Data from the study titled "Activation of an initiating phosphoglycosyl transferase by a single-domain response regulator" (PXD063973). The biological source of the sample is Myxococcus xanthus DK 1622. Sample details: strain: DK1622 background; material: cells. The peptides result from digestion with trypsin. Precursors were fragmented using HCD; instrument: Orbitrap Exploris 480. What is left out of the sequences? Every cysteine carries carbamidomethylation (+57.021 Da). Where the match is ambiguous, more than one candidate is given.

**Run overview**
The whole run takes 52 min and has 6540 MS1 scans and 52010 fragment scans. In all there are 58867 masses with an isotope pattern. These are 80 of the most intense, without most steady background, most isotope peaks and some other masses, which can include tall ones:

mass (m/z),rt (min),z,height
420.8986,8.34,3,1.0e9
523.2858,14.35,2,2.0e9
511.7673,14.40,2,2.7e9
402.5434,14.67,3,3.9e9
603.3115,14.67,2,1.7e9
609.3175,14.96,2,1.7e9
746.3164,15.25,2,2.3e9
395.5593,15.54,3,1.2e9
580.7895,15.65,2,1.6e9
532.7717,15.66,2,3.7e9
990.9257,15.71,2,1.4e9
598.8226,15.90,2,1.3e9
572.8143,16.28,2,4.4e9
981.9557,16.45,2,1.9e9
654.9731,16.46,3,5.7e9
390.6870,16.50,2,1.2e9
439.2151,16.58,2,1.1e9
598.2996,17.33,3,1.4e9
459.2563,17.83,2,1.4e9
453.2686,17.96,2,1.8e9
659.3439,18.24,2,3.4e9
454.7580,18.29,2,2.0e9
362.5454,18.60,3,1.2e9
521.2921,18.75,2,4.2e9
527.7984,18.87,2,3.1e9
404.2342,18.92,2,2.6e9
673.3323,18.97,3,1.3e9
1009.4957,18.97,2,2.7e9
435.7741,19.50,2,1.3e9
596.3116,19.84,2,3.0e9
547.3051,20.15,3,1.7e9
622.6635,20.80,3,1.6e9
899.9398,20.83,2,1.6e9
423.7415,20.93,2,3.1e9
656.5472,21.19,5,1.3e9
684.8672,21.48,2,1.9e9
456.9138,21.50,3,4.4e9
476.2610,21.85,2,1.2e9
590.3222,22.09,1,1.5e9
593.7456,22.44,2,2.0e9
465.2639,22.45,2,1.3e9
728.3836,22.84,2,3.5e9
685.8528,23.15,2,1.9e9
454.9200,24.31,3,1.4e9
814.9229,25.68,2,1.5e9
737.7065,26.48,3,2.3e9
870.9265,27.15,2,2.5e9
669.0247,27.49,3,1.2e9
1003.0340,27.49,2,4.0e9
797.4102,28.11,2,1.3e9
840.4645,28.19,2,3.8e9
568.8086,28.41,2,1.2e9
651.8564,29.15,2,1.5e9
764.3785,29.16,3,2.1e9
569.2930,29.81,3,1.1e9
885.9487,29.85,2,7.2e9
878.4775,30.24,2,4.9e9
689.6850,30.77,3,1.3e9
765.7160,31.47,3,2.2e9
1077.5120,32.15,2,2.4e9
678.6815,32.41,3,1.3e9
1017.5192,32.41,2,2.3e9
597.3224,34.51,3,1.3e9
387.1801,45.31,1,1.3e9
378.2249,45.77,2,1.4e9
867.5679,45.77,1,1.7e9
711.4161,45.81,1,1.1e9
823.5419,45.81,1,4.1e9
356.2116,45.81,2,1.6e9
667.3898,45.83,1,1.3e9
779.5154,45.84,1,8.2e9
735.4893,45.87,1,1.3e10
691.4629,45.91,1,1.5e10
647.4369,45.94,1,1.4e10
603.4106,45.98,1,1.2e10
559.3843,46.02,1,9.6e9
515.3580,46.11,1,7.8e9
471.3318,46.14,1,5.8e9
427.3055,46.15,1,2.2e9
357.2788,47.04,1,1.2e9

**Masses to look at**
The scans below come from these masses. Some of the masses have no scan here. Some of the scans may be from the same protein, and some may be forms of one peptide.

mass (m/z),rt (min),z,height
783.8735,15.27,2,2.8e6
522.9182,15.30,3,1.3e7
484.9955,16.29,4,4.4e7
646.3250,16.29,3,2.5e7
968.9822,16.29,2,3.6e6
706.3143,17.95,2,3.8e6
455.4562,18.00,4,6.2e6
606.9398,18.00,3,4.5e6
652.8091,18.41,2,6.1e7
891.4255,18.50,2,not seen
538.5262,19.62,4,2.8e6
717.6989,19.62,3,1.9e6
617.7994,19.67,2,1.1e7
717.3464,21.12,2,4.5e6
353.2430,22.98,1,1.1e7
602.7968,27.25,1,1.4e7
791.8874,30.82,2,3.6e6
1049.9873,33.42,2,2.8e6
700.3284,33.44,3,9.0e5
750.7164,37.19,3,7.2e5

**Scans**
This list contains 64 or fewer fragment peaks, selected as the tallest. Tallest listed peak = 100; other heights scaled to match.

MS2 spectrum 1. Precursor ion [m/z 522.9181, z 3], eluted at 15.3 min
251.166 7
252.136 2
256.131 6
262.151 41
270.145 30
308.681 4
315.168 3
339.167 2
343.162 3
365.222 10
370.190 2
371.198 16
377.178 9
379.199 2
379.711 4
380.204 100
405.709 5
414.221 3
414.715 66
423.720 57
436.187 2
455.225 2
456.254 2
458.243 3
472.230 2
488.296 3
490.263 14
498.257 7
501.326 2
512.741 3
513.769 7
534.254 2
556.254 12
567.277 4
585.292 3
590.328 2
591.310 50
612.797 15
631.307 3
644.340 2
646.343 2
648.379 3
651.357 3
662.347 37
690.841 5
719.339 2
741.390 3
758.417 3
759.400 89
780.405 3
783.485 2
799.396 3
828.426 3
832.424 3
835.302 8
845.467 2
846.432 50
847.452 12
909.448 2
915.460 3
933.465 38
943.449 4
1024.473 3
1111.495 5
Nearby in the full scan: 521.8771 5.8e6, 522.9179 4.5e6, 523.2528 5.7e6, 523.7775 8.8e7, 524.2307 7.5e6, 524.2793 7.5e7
Suggested sequence: DAGVLSDEEYNAKR
Confidence: 90%
From: Antifreeze protein (MXAN_5582, Q1D0V2)
Peak annotations: a_4 315.168; b_4 343.162; y_7^2 455.225; b_5 456.254; y_4 488.296; y_8^2 512.741; y_9^2 556.254; y_10^2 612.797; y_5 651.357; y_12^2 690.841; y_6 780.405; y_7 909.448; y_8 1024.473; y_9 1111.495

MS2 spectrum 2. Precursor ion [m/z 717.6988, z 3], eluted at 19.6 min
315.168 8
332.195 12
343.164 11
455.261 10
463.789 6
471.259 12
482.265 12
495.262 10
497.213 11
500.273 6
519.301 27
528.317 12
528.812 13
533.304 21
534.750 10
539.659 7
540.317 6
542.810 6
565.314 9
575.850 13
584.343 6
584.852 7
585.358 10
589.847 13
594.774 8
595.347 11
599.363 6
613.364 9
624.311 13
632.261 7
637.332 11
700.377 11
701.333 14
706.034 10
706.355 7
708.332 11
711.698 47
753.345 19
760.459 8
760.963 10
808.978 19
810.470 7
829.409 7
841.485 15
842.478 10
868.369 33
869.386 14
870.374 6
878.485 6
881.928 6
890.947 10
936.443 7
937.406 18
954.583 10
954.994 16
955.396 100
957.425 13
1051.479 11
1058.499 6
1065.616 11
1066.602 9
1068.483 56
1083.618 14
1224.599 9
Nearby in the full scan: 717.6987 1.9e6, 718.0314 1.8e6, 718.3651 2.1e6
Suggested sequence: EIKELKDAGVLSDEEYNAK
Confidence: 99%
From: Antifreeze protein (MXAN_5582, Q1D0V2)
Peak annotations: y_3-17 315.168; y_3 332.195; DAGV internal 343.164; b_8-18^2 455.261; b_4-18 482.265; y_4 495.262; b_4 500.273; b_10-18^2 533.304; y_9^2 534.750; b_11-18^2 589.847; b_5-18 595.347; b_5 613.364; y_5 624.311; prec-18^3 711.698; y_6 753.345; y_7 868.369; y_16-18^2 881.928; y_16^2 890.947; y_8-18 937.406; y_17^2 954.994; y_8 955.396; y_9-17 1051.479; b_10-18 1065.616; b_10-17 1066.602; y_9 1068.483; b_10 1083.618; y_11 1224.599

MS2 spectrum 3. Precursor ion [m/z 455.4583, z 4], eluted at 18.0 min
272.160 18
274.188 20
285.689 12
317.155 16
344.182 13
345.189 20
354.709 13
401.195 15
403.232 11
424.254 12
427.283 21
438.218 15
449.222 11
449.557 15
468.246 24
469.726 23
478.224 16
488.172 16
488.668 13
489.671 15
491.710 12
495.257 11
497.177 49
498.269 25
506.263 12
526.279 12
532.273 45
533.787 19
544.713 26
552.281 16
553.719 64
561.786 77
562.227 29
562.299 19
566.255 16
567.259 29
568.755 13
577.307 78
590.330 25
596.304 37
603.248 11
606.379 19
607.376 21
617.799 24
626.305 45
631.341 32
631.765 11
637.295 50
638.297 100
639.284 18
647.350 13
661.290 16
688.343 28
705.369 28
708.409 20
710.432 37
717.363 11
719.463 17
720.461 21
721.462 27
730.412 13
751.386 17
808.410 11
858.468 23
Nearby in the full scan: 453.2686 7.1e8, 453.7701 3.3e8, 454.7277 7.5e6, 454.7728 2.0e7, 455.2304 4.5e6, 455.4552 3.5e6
Suggested sequence: ELKDAGVLSDEEYNAK, carrying a calcium ion in place of two protons (+37.947 Da) at an undetermined site
Confidence: 40%
Close rivals: other (60%)
From: Antifreeze protein (MXAN_5582, Q1D0V2), if the peptide is right
Peak annotations: b_4-18 468.246; y_4-17 478.224; y_8-18^2 488.172; y_8-17^2 488.668; y_4 495.257; y_8^2 497.177; y_9-18^2 544.713; y_9^2 553.719; b_6-18 596.304; y_10^2 603.248; y_11^2 631.765

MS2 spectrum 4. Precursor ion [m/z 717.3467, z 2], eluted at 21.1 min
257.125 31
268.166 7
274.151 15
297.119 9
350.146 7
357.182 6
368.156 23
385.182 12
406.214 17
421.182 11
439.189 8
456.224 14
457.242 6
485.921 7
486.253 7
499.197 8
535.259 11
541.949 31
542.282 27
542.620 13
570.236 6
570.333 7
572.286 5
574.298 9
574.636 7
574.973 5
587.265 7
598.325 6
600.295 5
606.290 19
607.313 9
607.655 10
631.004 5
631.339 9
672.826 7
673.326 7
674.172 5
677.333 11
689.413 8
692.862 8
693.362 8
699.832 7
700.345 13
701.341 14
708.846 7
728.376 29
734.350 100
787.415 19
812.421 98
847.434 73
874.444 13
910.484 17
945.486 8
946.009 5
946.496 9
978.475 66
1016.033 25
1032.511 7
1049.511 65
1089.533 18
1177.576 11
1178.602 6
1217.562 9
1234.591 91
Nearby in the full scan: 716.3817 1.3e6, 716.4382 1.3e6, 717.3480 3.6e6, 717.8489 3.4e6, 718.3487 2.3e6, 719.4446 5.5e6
Suggested sequence: AQGQAMLGAAEGMAK
Confidence: 99%
From: Antifreeze protein (MXAN_5582, Q1D0V2)
Peak annotations: b_3 257.125; b_4-17 368.156; b_4 385.182; y_4 406.214; b_5-17 439.189; b_5 456.224; y_5 535.259; b_6-17 570.236; b_6 587.265; y_6 606.290; y_14-18^2 672.826; y_14-17^2 673.326; y_7 677.333; b_7 700.345; prec-17^2 708.846; y_8 734.350; y_9 847.434; y_10 978.475; y_11 1049.511; y_12 1177.576; y_13-17 1217.562; y_13 1234.591

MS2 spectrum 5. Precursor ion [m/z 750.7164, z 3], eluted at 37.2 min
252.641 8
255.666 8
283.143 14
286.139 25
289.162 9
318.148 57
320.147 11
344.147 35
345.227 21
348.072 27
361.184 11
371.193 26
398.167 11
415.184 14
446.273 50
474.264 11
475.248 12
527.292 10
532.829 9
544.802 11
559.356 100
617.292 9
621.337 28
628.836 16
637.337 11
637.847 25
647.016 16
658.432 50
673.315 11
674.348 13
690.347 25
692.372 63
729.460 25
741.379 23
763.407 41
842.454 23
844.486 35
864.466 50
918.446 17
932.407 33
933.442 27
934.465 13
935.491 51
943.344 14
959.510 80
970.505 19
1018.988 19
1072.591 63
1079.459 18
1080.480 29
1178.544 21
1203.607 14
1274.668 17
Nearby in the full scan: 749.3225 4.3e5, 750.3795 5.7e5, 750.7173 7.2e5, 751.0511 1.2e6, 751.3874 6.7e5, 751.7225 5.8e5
Suggested sequence: SEAGAAQSTEFVLDDAVITLGR
Confidence: 90%
From: FHA domain protein (MXAN_2464, Q1D9I9)
Peak annotations: DAV internal 286.139; LDD internal 344.147; y_3 345.227; b_5-18 398.167; LDDA internal 415.184; y_4 446.273; y_5 559.356; y_6 658.432; y_7 729.460; y_8 844.486; b_10 932.407; y_9 959.510; y_10 1072.591; b_11 1079.459; b_12 1178.544

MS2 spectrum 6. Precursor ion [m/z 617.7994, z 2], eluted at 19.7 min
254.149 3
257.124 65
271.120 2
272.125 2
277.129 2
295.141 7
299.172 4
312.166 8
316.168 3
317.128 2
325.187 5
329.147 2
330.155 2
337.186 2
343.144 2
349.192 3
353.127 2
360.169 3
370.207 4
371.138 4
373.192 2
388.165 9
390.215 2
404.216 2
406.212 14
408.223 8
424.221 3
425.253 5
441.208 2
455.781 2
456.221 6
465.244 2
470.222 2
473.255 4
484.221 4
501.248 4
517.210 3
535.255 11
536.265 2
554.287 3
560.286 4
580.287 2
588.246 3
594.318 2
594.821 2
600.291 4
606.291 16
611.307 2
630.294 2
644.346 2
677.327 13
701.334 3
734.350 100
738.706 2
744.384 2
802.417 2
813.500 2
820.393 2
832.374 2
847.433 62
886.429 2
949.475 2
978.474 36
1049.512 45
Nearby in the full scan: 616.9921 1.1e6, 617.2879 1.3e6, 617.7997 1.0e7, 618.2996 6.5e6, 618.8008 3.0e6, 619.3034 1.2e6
Relative to scan 4, this peptide measures about 199.09 Da lighter. The peaks in common include that scan's y_4, y_5, y_6, y_7, y_8, y_9, y_10 and y_11. Moved by the same mass: that scan's b_5 to 257.124 (b_3 here), b_6 to 388.165 (b_4 here), b_7 to 501.248 (b_5 here).
Suggested sequence: GQAMLGAAEGMAK
Confidence: 99%
From: Antifreeze protein (MXAN_5582, Q1D0V2)
Peak annotations: b_3 257.124; AAE internal 272.125; AML internal 316.168; GAAE internal 329.147; y_3 349.192; a_4 360.169; b_4-17 371.138; AMLG internal 373.192; b_4 388.165; y_4 406.212; y_9^2 424.221; a_5 473.255; b_5-17 484.221; b_5 501.248; y_5 535.255; y_12-18^2 580.287; y_6 606.291; y_7 677.327; y_8 734.350; y_9 847.433; y_10 978.474; y_11 1049.512

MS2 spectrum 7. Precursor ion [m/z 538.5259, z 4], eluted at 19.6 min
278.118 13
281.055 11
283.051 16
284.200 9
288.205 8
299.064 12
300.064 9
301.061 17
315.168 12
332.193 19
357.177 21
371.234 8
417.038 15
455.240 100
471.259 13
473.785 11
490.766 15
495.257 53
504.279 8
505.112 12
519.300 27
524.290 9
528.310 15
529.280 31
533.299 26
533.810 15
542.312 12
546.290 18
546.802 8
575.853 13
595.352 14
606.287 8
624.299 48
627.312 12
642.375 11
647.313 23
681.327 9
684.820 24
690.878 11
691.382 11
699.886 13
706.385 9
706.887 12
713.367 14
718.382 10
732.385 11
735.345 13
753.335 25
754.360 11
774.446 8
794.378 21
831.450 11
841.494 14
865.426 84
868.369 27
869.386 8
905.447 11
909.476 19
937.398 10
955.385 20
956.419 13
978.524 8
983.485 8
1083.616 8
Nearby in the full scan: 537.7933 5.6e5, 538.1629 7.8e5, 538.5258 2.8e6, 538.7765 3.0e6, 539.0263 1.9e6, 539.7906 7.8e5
Same neutral mass as scan 2, in a different charge state and at about the same time. Shared peaks include scan 2's b_10, y_3, y_4, y_5, y_6, y_7 and y_8.
Suggested sequence: EIKELKDAGVLSDEEYNAK
Confidence: 90%
From: Antifreeze protein (MXAN_5582, Q1D0V2)
Peak annotations: y_3-17 315.168; y_3 332.193; b_3 371.234; y_4 495.257; b_10-18^2 533.299; b_10^2 542.312; b_5-18 595.352; y_5-18 606.287; y_5 624.299; b_12^2 642.375; b_13-18^2 690.878; b_13-18^2 13C 691.382; b_13^2 699.886; y_6-18 735.345; y_6 753.335; y_7 868.369; y_8-18 937.398; y_8 955.385; b_10 1083.616

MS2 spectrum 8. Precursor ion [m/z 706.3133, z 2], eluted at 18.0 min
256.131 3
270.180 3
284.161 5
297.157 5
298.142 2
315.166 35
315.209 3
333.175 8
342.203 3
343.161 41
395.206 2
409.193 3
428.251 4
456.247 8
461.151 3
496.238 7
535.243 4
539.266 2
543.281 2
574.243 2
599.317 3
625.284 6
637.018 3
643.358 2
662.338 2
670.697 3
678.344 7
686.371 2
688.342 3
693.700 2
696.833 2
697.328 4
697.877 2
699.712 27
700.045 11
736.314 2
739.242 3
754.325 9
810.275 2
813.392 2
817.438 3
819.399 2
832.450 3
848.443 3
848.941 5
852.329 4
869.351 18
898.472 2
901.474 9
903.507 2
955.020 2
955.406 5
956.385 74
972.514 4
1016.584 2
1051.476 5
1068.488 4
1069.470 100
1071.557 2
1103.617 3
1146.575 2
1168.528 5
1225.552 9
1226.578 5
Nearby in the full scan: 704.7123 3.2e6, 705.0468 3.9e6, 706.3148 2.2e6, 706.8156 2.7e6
Relative to scan 1, this peptide measures about 155.12 Da lighter. Shared peaks include that scan's b_4 and b_5. Shifted by that mass: that scan's y_4 to 333.175 (y_3 here), y_5 to 496.238 (y_4 here), y_6 to 625.284 (y_5 here), y_7 to 754.325 (y_6 here), y_8 to 869.351 (y_7 here).
Suggested sequence: DAGVLSDEEYN[Deamidated]AK
Confidence: 95%
From: Antifreeze protein (MXAN_5582, Q1D0V2)
Peak annotations: GVL internal 270.180; y_3-18 315.166; y_3 333.175; b_4 343.161; a_5 428.251; b_5 456.247; SDEE internal 461.151; y_4 496.238; y_9^2 535.243; b_6 543.281; y_5 625.284; y_6-18 736.314; y_6 754.325; y_7-17 852.329; y_7 869.351; y_8 956.385; y_9-18 1051.476; y_9 1069.470; y_10 1168.528; y_11 1225.552

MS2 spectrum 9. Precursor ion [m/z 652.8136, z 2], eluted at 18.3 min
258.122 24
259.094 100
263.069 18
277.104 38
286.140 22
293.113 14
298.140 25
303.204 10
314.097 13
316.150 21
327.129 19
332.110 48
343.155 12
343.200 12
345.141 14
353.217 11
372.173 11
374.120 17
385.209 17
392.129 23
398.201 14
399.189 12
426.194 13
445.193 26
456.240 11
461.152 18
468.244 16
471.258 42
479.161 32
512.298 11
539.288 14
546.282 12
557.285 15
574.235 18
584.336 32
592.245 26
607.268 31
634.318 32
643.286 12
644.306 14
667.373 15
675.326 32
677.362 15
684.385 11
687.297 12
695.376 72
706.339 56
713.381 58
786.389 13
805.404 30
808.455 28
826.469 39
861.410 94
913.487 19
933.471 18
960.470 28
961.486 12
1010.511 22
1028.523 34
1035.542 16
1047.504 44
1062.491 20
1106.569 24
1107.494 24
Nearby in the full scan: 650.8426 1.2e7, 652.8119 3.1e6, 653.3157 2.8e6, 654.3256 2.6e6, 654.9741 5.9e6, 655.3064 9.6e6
Suggested sequence: ELKDAGVLSDEE
Confidence: 99%
From: Antifreeze protein (MXAN_5582, Q1D0V2)
Peak annotations: y_2-18 259.094; y_2 277.104; LSD-18 internal 298.140; SDE-18 internal 314.097; LSD internal 316.150; SDE internal 332.110; b_3-18 353.217; y_3-18 374.120; y_3 392.129; LSDE internal 445.193; y_4-18 461.152; b_4-18 468.244; y_4 479.161; y_5-18 574.235; y_5 592.245; prec-17^2 644.306; b_7-18 695.376; b_7 713.381; b_8-18 808.455; b_8 826.469; b_10-18 1010.511; b_10 1028.523; y_10 1062.491

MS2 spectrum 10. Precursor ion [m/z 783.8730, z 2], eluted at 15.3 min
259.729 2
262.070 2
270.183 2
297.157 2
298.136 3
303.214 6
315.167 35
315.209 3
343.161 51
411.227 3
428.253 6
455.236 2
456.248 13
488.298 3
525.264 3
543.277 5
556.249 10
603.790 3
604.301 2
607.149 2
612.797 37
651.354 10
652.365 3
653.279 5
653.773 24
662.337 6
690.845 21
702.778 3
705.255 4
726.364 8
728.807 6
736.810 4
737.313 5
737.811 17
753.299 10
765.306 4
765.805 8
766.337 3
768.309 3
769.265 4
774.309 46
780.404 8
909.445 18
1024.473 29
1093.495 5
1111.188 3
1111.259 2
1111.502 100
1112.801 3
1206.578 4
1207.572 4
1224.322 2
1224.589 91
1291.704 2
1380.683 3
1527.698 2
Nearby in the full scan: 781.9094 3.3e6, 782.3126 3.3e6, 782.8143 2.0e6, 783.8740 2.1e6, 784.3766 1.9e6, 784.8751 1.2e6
The same neutral mass as scan 1, in a different charge state and at about the same time. Shared peaks include that scan's y_5, y_6, y_7, y_8, y_9, y_9^2, y_10^2 and y_12^2.
Suggested sequence: DAGVLSDEEYNAKR
Confidence: 99%
From: Antifreeze protein (MXAN_5582, Q1D0V2)
Peak annotations: GVL internal 270.183; y_2 303.214; a_4 315.167; b_4 343.161; a_5 428.253; b_5 456.248; y_4 488.298; b_6-18 525.264; b_6 543.277; y_9^2 556.249; y_10-18^2 603.790; y_10^2 612.797; y_5 651.354; y_11^2 662.337; y_12^2 690.845; y_13^2 726.364; y_6 780.404; y_7 909.445; y_8 1024.473; y_9-18 1093.495; y_9 1111.502; y_10-18 1206.578; y_10-17 1207.572; y_10 1224.589; y_12 1380.683

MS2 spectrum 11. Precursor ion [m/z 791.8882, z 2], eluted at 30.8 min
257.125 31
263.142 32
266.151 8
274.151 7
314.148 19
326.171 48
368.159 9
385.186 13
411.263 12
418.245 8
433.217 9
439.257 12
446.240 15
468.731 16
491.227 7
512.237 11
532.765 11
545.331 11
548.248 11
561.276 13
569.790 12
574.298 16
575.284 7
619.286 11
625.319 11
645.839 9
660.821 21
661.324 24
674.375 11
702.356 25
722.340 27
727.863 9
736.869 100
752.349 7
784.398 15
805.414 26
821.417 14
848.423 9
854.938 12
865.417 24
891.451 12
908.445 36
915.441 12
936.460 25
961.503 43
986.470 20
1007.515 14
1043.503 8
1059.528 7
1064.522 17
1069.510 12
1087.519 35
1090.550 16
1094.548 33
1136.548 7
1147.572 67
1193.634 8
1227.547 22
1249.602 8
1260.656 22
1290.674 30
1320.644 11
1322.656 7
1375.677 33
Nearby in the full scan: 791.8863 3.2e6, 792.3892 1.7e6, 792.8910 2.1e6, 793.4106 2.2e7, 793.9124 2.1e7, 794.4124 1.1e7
Suggested sequence: LAGGFQQYAQGQAML
Confidence: 90%
From: Antifreeze protein (MXAN_5582, Q1D0V2)
Peak annotations: y_2 263.142; a_5 418.245; b_5 446.240; b_6 574.298; b_7 702.356; b_8 865.417; b_9 936.460; b_10 1064.522; b_12 1249.602; b_13 1320.644

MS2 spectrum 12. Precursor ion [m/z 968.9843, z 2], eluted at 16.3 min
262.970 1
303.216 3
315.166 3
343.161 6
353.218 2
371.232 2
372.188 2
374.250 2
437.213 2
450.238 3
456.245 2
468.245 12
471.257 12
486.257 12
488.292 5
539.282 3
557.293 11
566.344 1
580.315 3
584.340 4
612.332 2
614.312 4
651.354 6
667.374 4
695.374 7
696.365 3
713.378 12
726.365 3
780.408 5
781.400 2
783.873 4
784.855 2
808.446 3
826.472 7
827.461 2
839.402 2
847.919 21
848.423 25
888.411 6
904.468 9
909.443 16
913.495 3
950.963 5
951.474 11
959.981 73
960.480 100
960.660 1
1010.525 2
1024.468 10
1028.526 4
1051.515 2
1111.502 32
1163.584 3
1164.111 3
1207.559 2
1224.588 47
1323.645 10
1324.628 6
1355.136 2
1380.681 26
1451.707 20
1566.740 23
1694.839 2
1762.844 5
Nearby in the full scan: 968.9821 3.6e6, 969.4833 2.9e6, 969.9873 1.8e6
Compared with scan 1, this peptide measures about 370.22 Da heavier. The peaks in common include that scan's y_4, y_5, y_6, y_7, y_8 and y_9. Shifted by that mass: that scan's b_4 to 713.378 (b_7 here), b_5 to 826.472 (b_8 here).
Suggested sequence: ELKDAGVLSDEEYNAKR
Confidence: 99%
From: Antifreeze protein (MXAN_5582, Q1D0V2)
Peak annotations: y_2 303.216; KDA internal 315.166; DAGV internal 343.161; b_3-18 353.218; b_3 371.232; KDAG internal 372.188; y_3 374.250; b_4-18 468.245; b_4 486.257; y_4 488.292; b_5-18 539.282; b_5 557.293; b_6 614.312; y_5 651.354; b_7-18 695.374; b_7-17 696.365; b_7 713.378; y_13^2 726.365; y_6 780.408; y_14^2 783.873; b_8-18 808.446; b_8 826.472; y_15-17^2 839.402; y_15^2 847.919; y_15^2 13C 848.423; y_16^2 904.468; y_7 909.443; b_9 913.495; prec-18^2 959.981; prec-17^2 960.480; b_10-18 1010.525; y_8 1024.468; b_10 1028.526; y_9 1111.502; y_10-17 1207.559; y_10 1224.588; y_11 1323.645; y_12 1380.681; y_13 1451.707; y_14 1566.740; y_15 1694.839; b_16 1762.844

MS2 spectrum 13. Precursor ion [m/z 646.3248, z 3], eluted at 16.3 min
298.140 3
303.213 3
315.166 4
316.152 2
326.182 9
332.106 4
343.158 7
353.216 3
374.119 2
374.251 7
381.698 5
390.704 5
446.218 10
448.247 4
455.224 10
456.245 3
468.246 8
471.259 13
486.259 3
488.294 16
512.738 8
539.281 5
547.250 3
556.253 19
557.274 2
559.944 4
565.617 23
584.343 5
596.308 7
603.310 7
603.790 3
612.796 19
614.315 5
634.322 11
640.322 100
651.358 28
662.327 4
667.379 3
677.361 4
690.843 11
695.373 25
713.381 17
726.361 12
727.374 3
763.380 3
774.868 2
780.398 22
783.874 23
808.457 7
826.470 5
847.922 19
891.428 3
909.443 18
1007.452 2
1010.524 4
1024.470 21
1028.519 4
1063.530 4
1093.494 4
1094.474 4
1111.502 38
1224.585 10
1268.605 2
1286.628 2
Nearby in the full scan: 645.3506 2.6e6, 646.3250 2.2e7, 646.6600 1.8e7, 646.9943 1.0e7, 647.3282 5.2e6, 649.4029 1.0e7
Same neutral mass as scan 12, at another charge and at about the same time. Recurring here: that scan's y_6, y_7, y_8, y_9, y_10, y_13^2, y_14^2 and y_15^2.
Suggested sequence: ELKDAGVLSDEEYNAKR
Confidence: 99%
From: Antifreeze protein (MXAN_5582, Q1D0V2)
Peak annotations: LSD-18 internal 298.140; y_2 303.213; KDA internal 315.166; LSD internal 316.152; y_5^2 326.182; SDE internal 332.106; b_3-18 353.216; DEE internal 374.119; y_3 374.251; y_6-18^2 381.698; y_6^2 390.704; y_7-18^2 446.218; b_9-18^2 448.247; y_7^2 455.224; b_4-18 468.246; b_4 486.259; y_4 488.294; y_8^2 512.738; b_5-18 539.281; y_9-18^2 547.250; y_9^2 556.253; y_15^3 565.617; b_6-18 596.308; y_16^3 603.310; y_10-18^2 603.790; y_10^2 612.796; b_6 614.315; prec-18^3 640.322; y_5 651.358; y_11^2 662.327; y_12^2 690.843; b_7-18 695.373; b_7 713.381; y_13^2 726.361; y_6-17 763.380; y_14-18^2 774.868; y_6 780.398; y_14^2 783.874; b_8-18 808.457; b_8 826.470; y_15^2 847.922; y_7-18 891.428; y_7 909.443; y_8-17 1007.452; b_10-18 1010.524; y_8 1024.470; b_10 1028.519; y_9-18 1093.494; y_9-17 1094.474; y_9 1111.502; y_10 1224.585; b_12-18 1268.605

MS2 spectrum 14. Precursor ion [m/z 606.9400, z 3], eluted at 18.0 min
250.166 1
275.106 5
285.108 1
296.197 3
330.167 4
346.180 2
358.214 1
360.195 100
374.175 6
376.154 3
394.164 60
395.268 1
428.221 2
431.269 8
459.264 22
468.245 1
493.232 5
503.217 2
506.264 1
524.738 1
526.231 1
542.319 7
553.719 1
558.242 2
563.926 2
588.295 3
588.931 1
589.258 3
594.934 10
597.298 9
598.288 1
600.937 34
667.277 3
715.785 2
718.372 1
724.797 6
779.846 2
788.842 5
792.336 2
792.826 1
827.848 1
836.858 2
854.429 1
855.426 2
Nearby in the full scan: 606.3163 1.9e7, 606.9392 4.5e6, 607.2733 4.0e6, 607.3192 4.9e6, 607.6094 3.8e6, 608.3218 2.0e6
Suggested sequence: ELKDAGVLSDEEYNAK with a calcium ion in place of two protons (+37.947 Da); the site is not settled
Confidence: 40%
Close rivals: other (60%)
From: Antifreeze protein (MXAN_5582, Q1D0V2), if the peptide is right
Peak annotations: b_4-18 468.245; b_10-18^2 524.738; y_14^3 526.231; y_9^2 553.719; y_15^3 563.926; b_11-18^2 589.258; b_6-17 597.298; prec-18^3 600.937; y_12^2 667.277; y_13-18^2 715.785; y_13^2 724.797; y_14-18^2 779.846; y_14^2 788.842; b_14-18^2 792.336; b_14-17^2 792.826; b_15-18^2 827.848; b_15^2 836.858

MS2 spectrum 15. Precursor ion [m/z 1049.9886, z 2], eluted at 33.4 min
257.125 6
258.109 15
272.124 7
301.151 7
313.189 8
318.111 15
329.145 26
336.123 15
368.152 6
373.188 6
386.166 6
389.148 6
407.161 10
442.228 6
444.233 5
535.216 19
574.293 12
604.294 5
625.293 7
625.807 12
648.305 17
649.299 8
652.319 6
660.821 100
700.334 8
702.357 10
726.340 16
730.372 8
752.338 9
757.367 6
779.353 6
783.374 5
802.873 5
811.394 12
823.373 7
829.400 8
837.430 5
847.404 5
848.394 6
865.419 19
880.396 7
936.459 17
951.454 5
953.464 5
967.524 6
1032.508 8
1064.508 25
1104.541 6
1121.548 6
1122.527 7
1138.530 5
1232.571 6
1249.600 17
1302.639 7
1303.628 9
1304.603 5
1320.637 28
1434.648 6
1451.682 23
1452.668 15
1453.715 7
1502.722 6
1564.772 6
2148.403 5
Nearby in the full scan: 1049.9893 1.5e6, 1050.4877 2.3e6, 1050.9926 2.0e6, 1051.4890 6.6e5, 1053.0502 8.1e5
Relative to scan 11, this peptide measures about 516.20 Da heavier. The peaks in common include scan 11's b_6, b_7, b_8, b_9, b_10, b_12 and b_13. Shifted by that mass: that scan's y_2 to 779.353 (y_8 here).
Suggested sequence: LAGGFQQYAQGQAMLGAAEGM
Confidence: 99%
From: Antifreeze protein (MXAN_5582, Q1D0V2)
Peak annotations: QQ internal 257.125; AEG internal 258.109; AAE internal 272.124; LGAA internal 313.189; y_3-18 318.111; GAAE internal 329.145; y_3 336.123; AMLG internal 373.188; y_4-18 389.148; y_4 407.161; y_6 535.216; b_6 574.293; y_7 648.305; b_7 702.357; y_8 779.353; a_8 837.430; b_8-18 847.404; b_8-17 848.394; b_8 865.419; b_9 936.459; b_10 1064.508; b_11 1121.548; b_12-17 1232.571; b_12 1249.600; b_13-18 1302.639; b_13-17 1303.628; b_13 1320.637; b_14-17 1434.648; b_14 1451.682; b_15 1564.772

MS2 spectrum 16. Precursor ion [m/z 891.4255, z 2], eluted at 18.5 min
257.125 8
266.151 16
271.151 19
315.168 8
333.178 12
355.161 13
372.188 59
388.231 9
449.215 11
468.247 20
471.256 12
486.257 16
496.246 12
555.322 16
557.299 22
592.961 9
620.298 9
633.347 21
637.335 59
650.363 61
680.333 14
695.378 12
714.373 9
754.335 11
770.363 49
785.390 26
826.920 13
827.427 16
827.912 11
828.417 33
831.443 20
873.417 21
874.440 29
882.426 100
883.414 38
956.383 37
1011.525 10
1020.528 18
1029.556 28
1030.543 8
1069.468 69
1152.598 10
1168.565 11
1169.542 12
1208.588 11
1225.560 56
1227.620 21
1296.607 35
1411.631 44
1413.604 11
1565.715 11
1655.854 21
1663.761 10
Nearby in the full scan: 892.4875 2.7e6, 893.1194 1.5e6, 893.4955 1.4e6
Against scan 8, the neutral mass is about 370.22 Da heavier. Recurring here: scan 8's y_3, y_4, y_6, y_8, y_9 and y_11.
Suggested sequence: ELKDAGVLSDEEYN[Deamidated]AK
Confidence: 90%
From: Antifreeze protein (MXAN_5582, Q1D0V2)
Peak annotations: y_3-18 315.168; y_3 333.178; KDAG internal 372.188; b_4-18 468.247; b_4 486.257; y_4 496.246; b_5 557.299; b_7-18 695.378; y_6 754.335; y_14^2 770.363; y_15^2 826.920; y_15^2 13C 827.427; prec-18^2 882.426; y_8 956.383; y_9 1069.468; y_10 1168.565; y_11 1225.560; y_12 1296.607; y_13 1411.631

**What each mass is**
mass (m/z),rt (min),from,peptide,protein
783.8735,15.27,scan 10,DAGVLSDEEYNAKR,Antifreeze protein (Q1D0V2)
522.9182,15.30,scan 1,DAGVLSDEEYNAKR,Antifreeze protein (Q1D0V2)
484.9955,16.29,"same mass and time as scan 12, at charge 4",ELKDAGVLSDEEYNAKR,Antifreeze protein (Q1D0V2)
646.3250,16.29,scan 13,ELKDAGVLSDEEYNAKR,Antifreeze protein (Q1D0V2)
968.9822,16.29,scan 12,ELKDAGVLSDEEYNAKR,Antifreeze protein (Q1D0V2)
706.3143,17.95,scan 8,DAGVLSDEEYN[Deamidated]AK,Antifreeze protein (Q1D0V2)
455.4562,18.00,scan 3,"ELKDAGVLSDEEYNAK, carrying a calcium ion in place of two protons (+37.947 Da) at an undetermined site (only a guess)","Antifreeze protein (Q1D0V2), if the peptide is right"
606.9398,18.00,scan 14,ELKDAGVLSDEEYNAK with a calcium ion in place of two protons (+37.947 Da); the site is not settled (only a guess),"Antifreeze protein (Q1D0V2), if the peptide is right"
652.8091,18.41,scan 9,ELKDAGVLSDEE,Antifreeze protein (Q1D0V2)
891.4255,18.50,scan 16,ELKDAGVLSDEEYN[Deamidated]AK,Antifreeze protein (Q1D0V2)
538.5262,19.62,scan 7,EIKELKDAGVLSDEEYNAK,Antifreeze protein (Q1D0V2)
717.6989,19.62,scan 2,EIKELKDAGVLSDEEYNAK,Antifreeze protein (Q1D0V2)
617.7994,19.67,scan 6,GQAMLGAAEGMAK,Antifreeze protein (Q1D0V2)
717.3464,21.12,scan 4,AQGQAMLGAAEGMAK,Antifreeze protein (Q1D0V2)
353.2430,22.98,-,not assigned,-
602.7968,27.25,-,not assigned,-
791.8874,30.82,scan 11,LAGGFQQYAQGQAML,Antifreeze protein (Q1D0V2)
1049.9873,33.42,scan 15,LAGGFQQYAQGQAMLGAAEGM,Antifreeze protein (Q1D0V2)
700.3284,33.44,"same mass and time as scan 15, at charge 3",LAGGFQQYAQGQAMLGAAEGM,Antifreeze protein (Q1D0V2)
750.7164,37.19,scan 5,SEAGAAQSTEFVLDDAVITLGR,FHA domain protein (Q1D9I9)

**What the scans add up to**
- Scans 1, 2, 4, 6, 7, 8, 9, 10, 11, 12, 13, 15 and 16: 10 peptides of Antifreeze protein (MXAN_5582, Q1D0V2). These scans cover residues 243-265 and 323-342 of its 349 residues. Scans 3 and 14 may belong here too.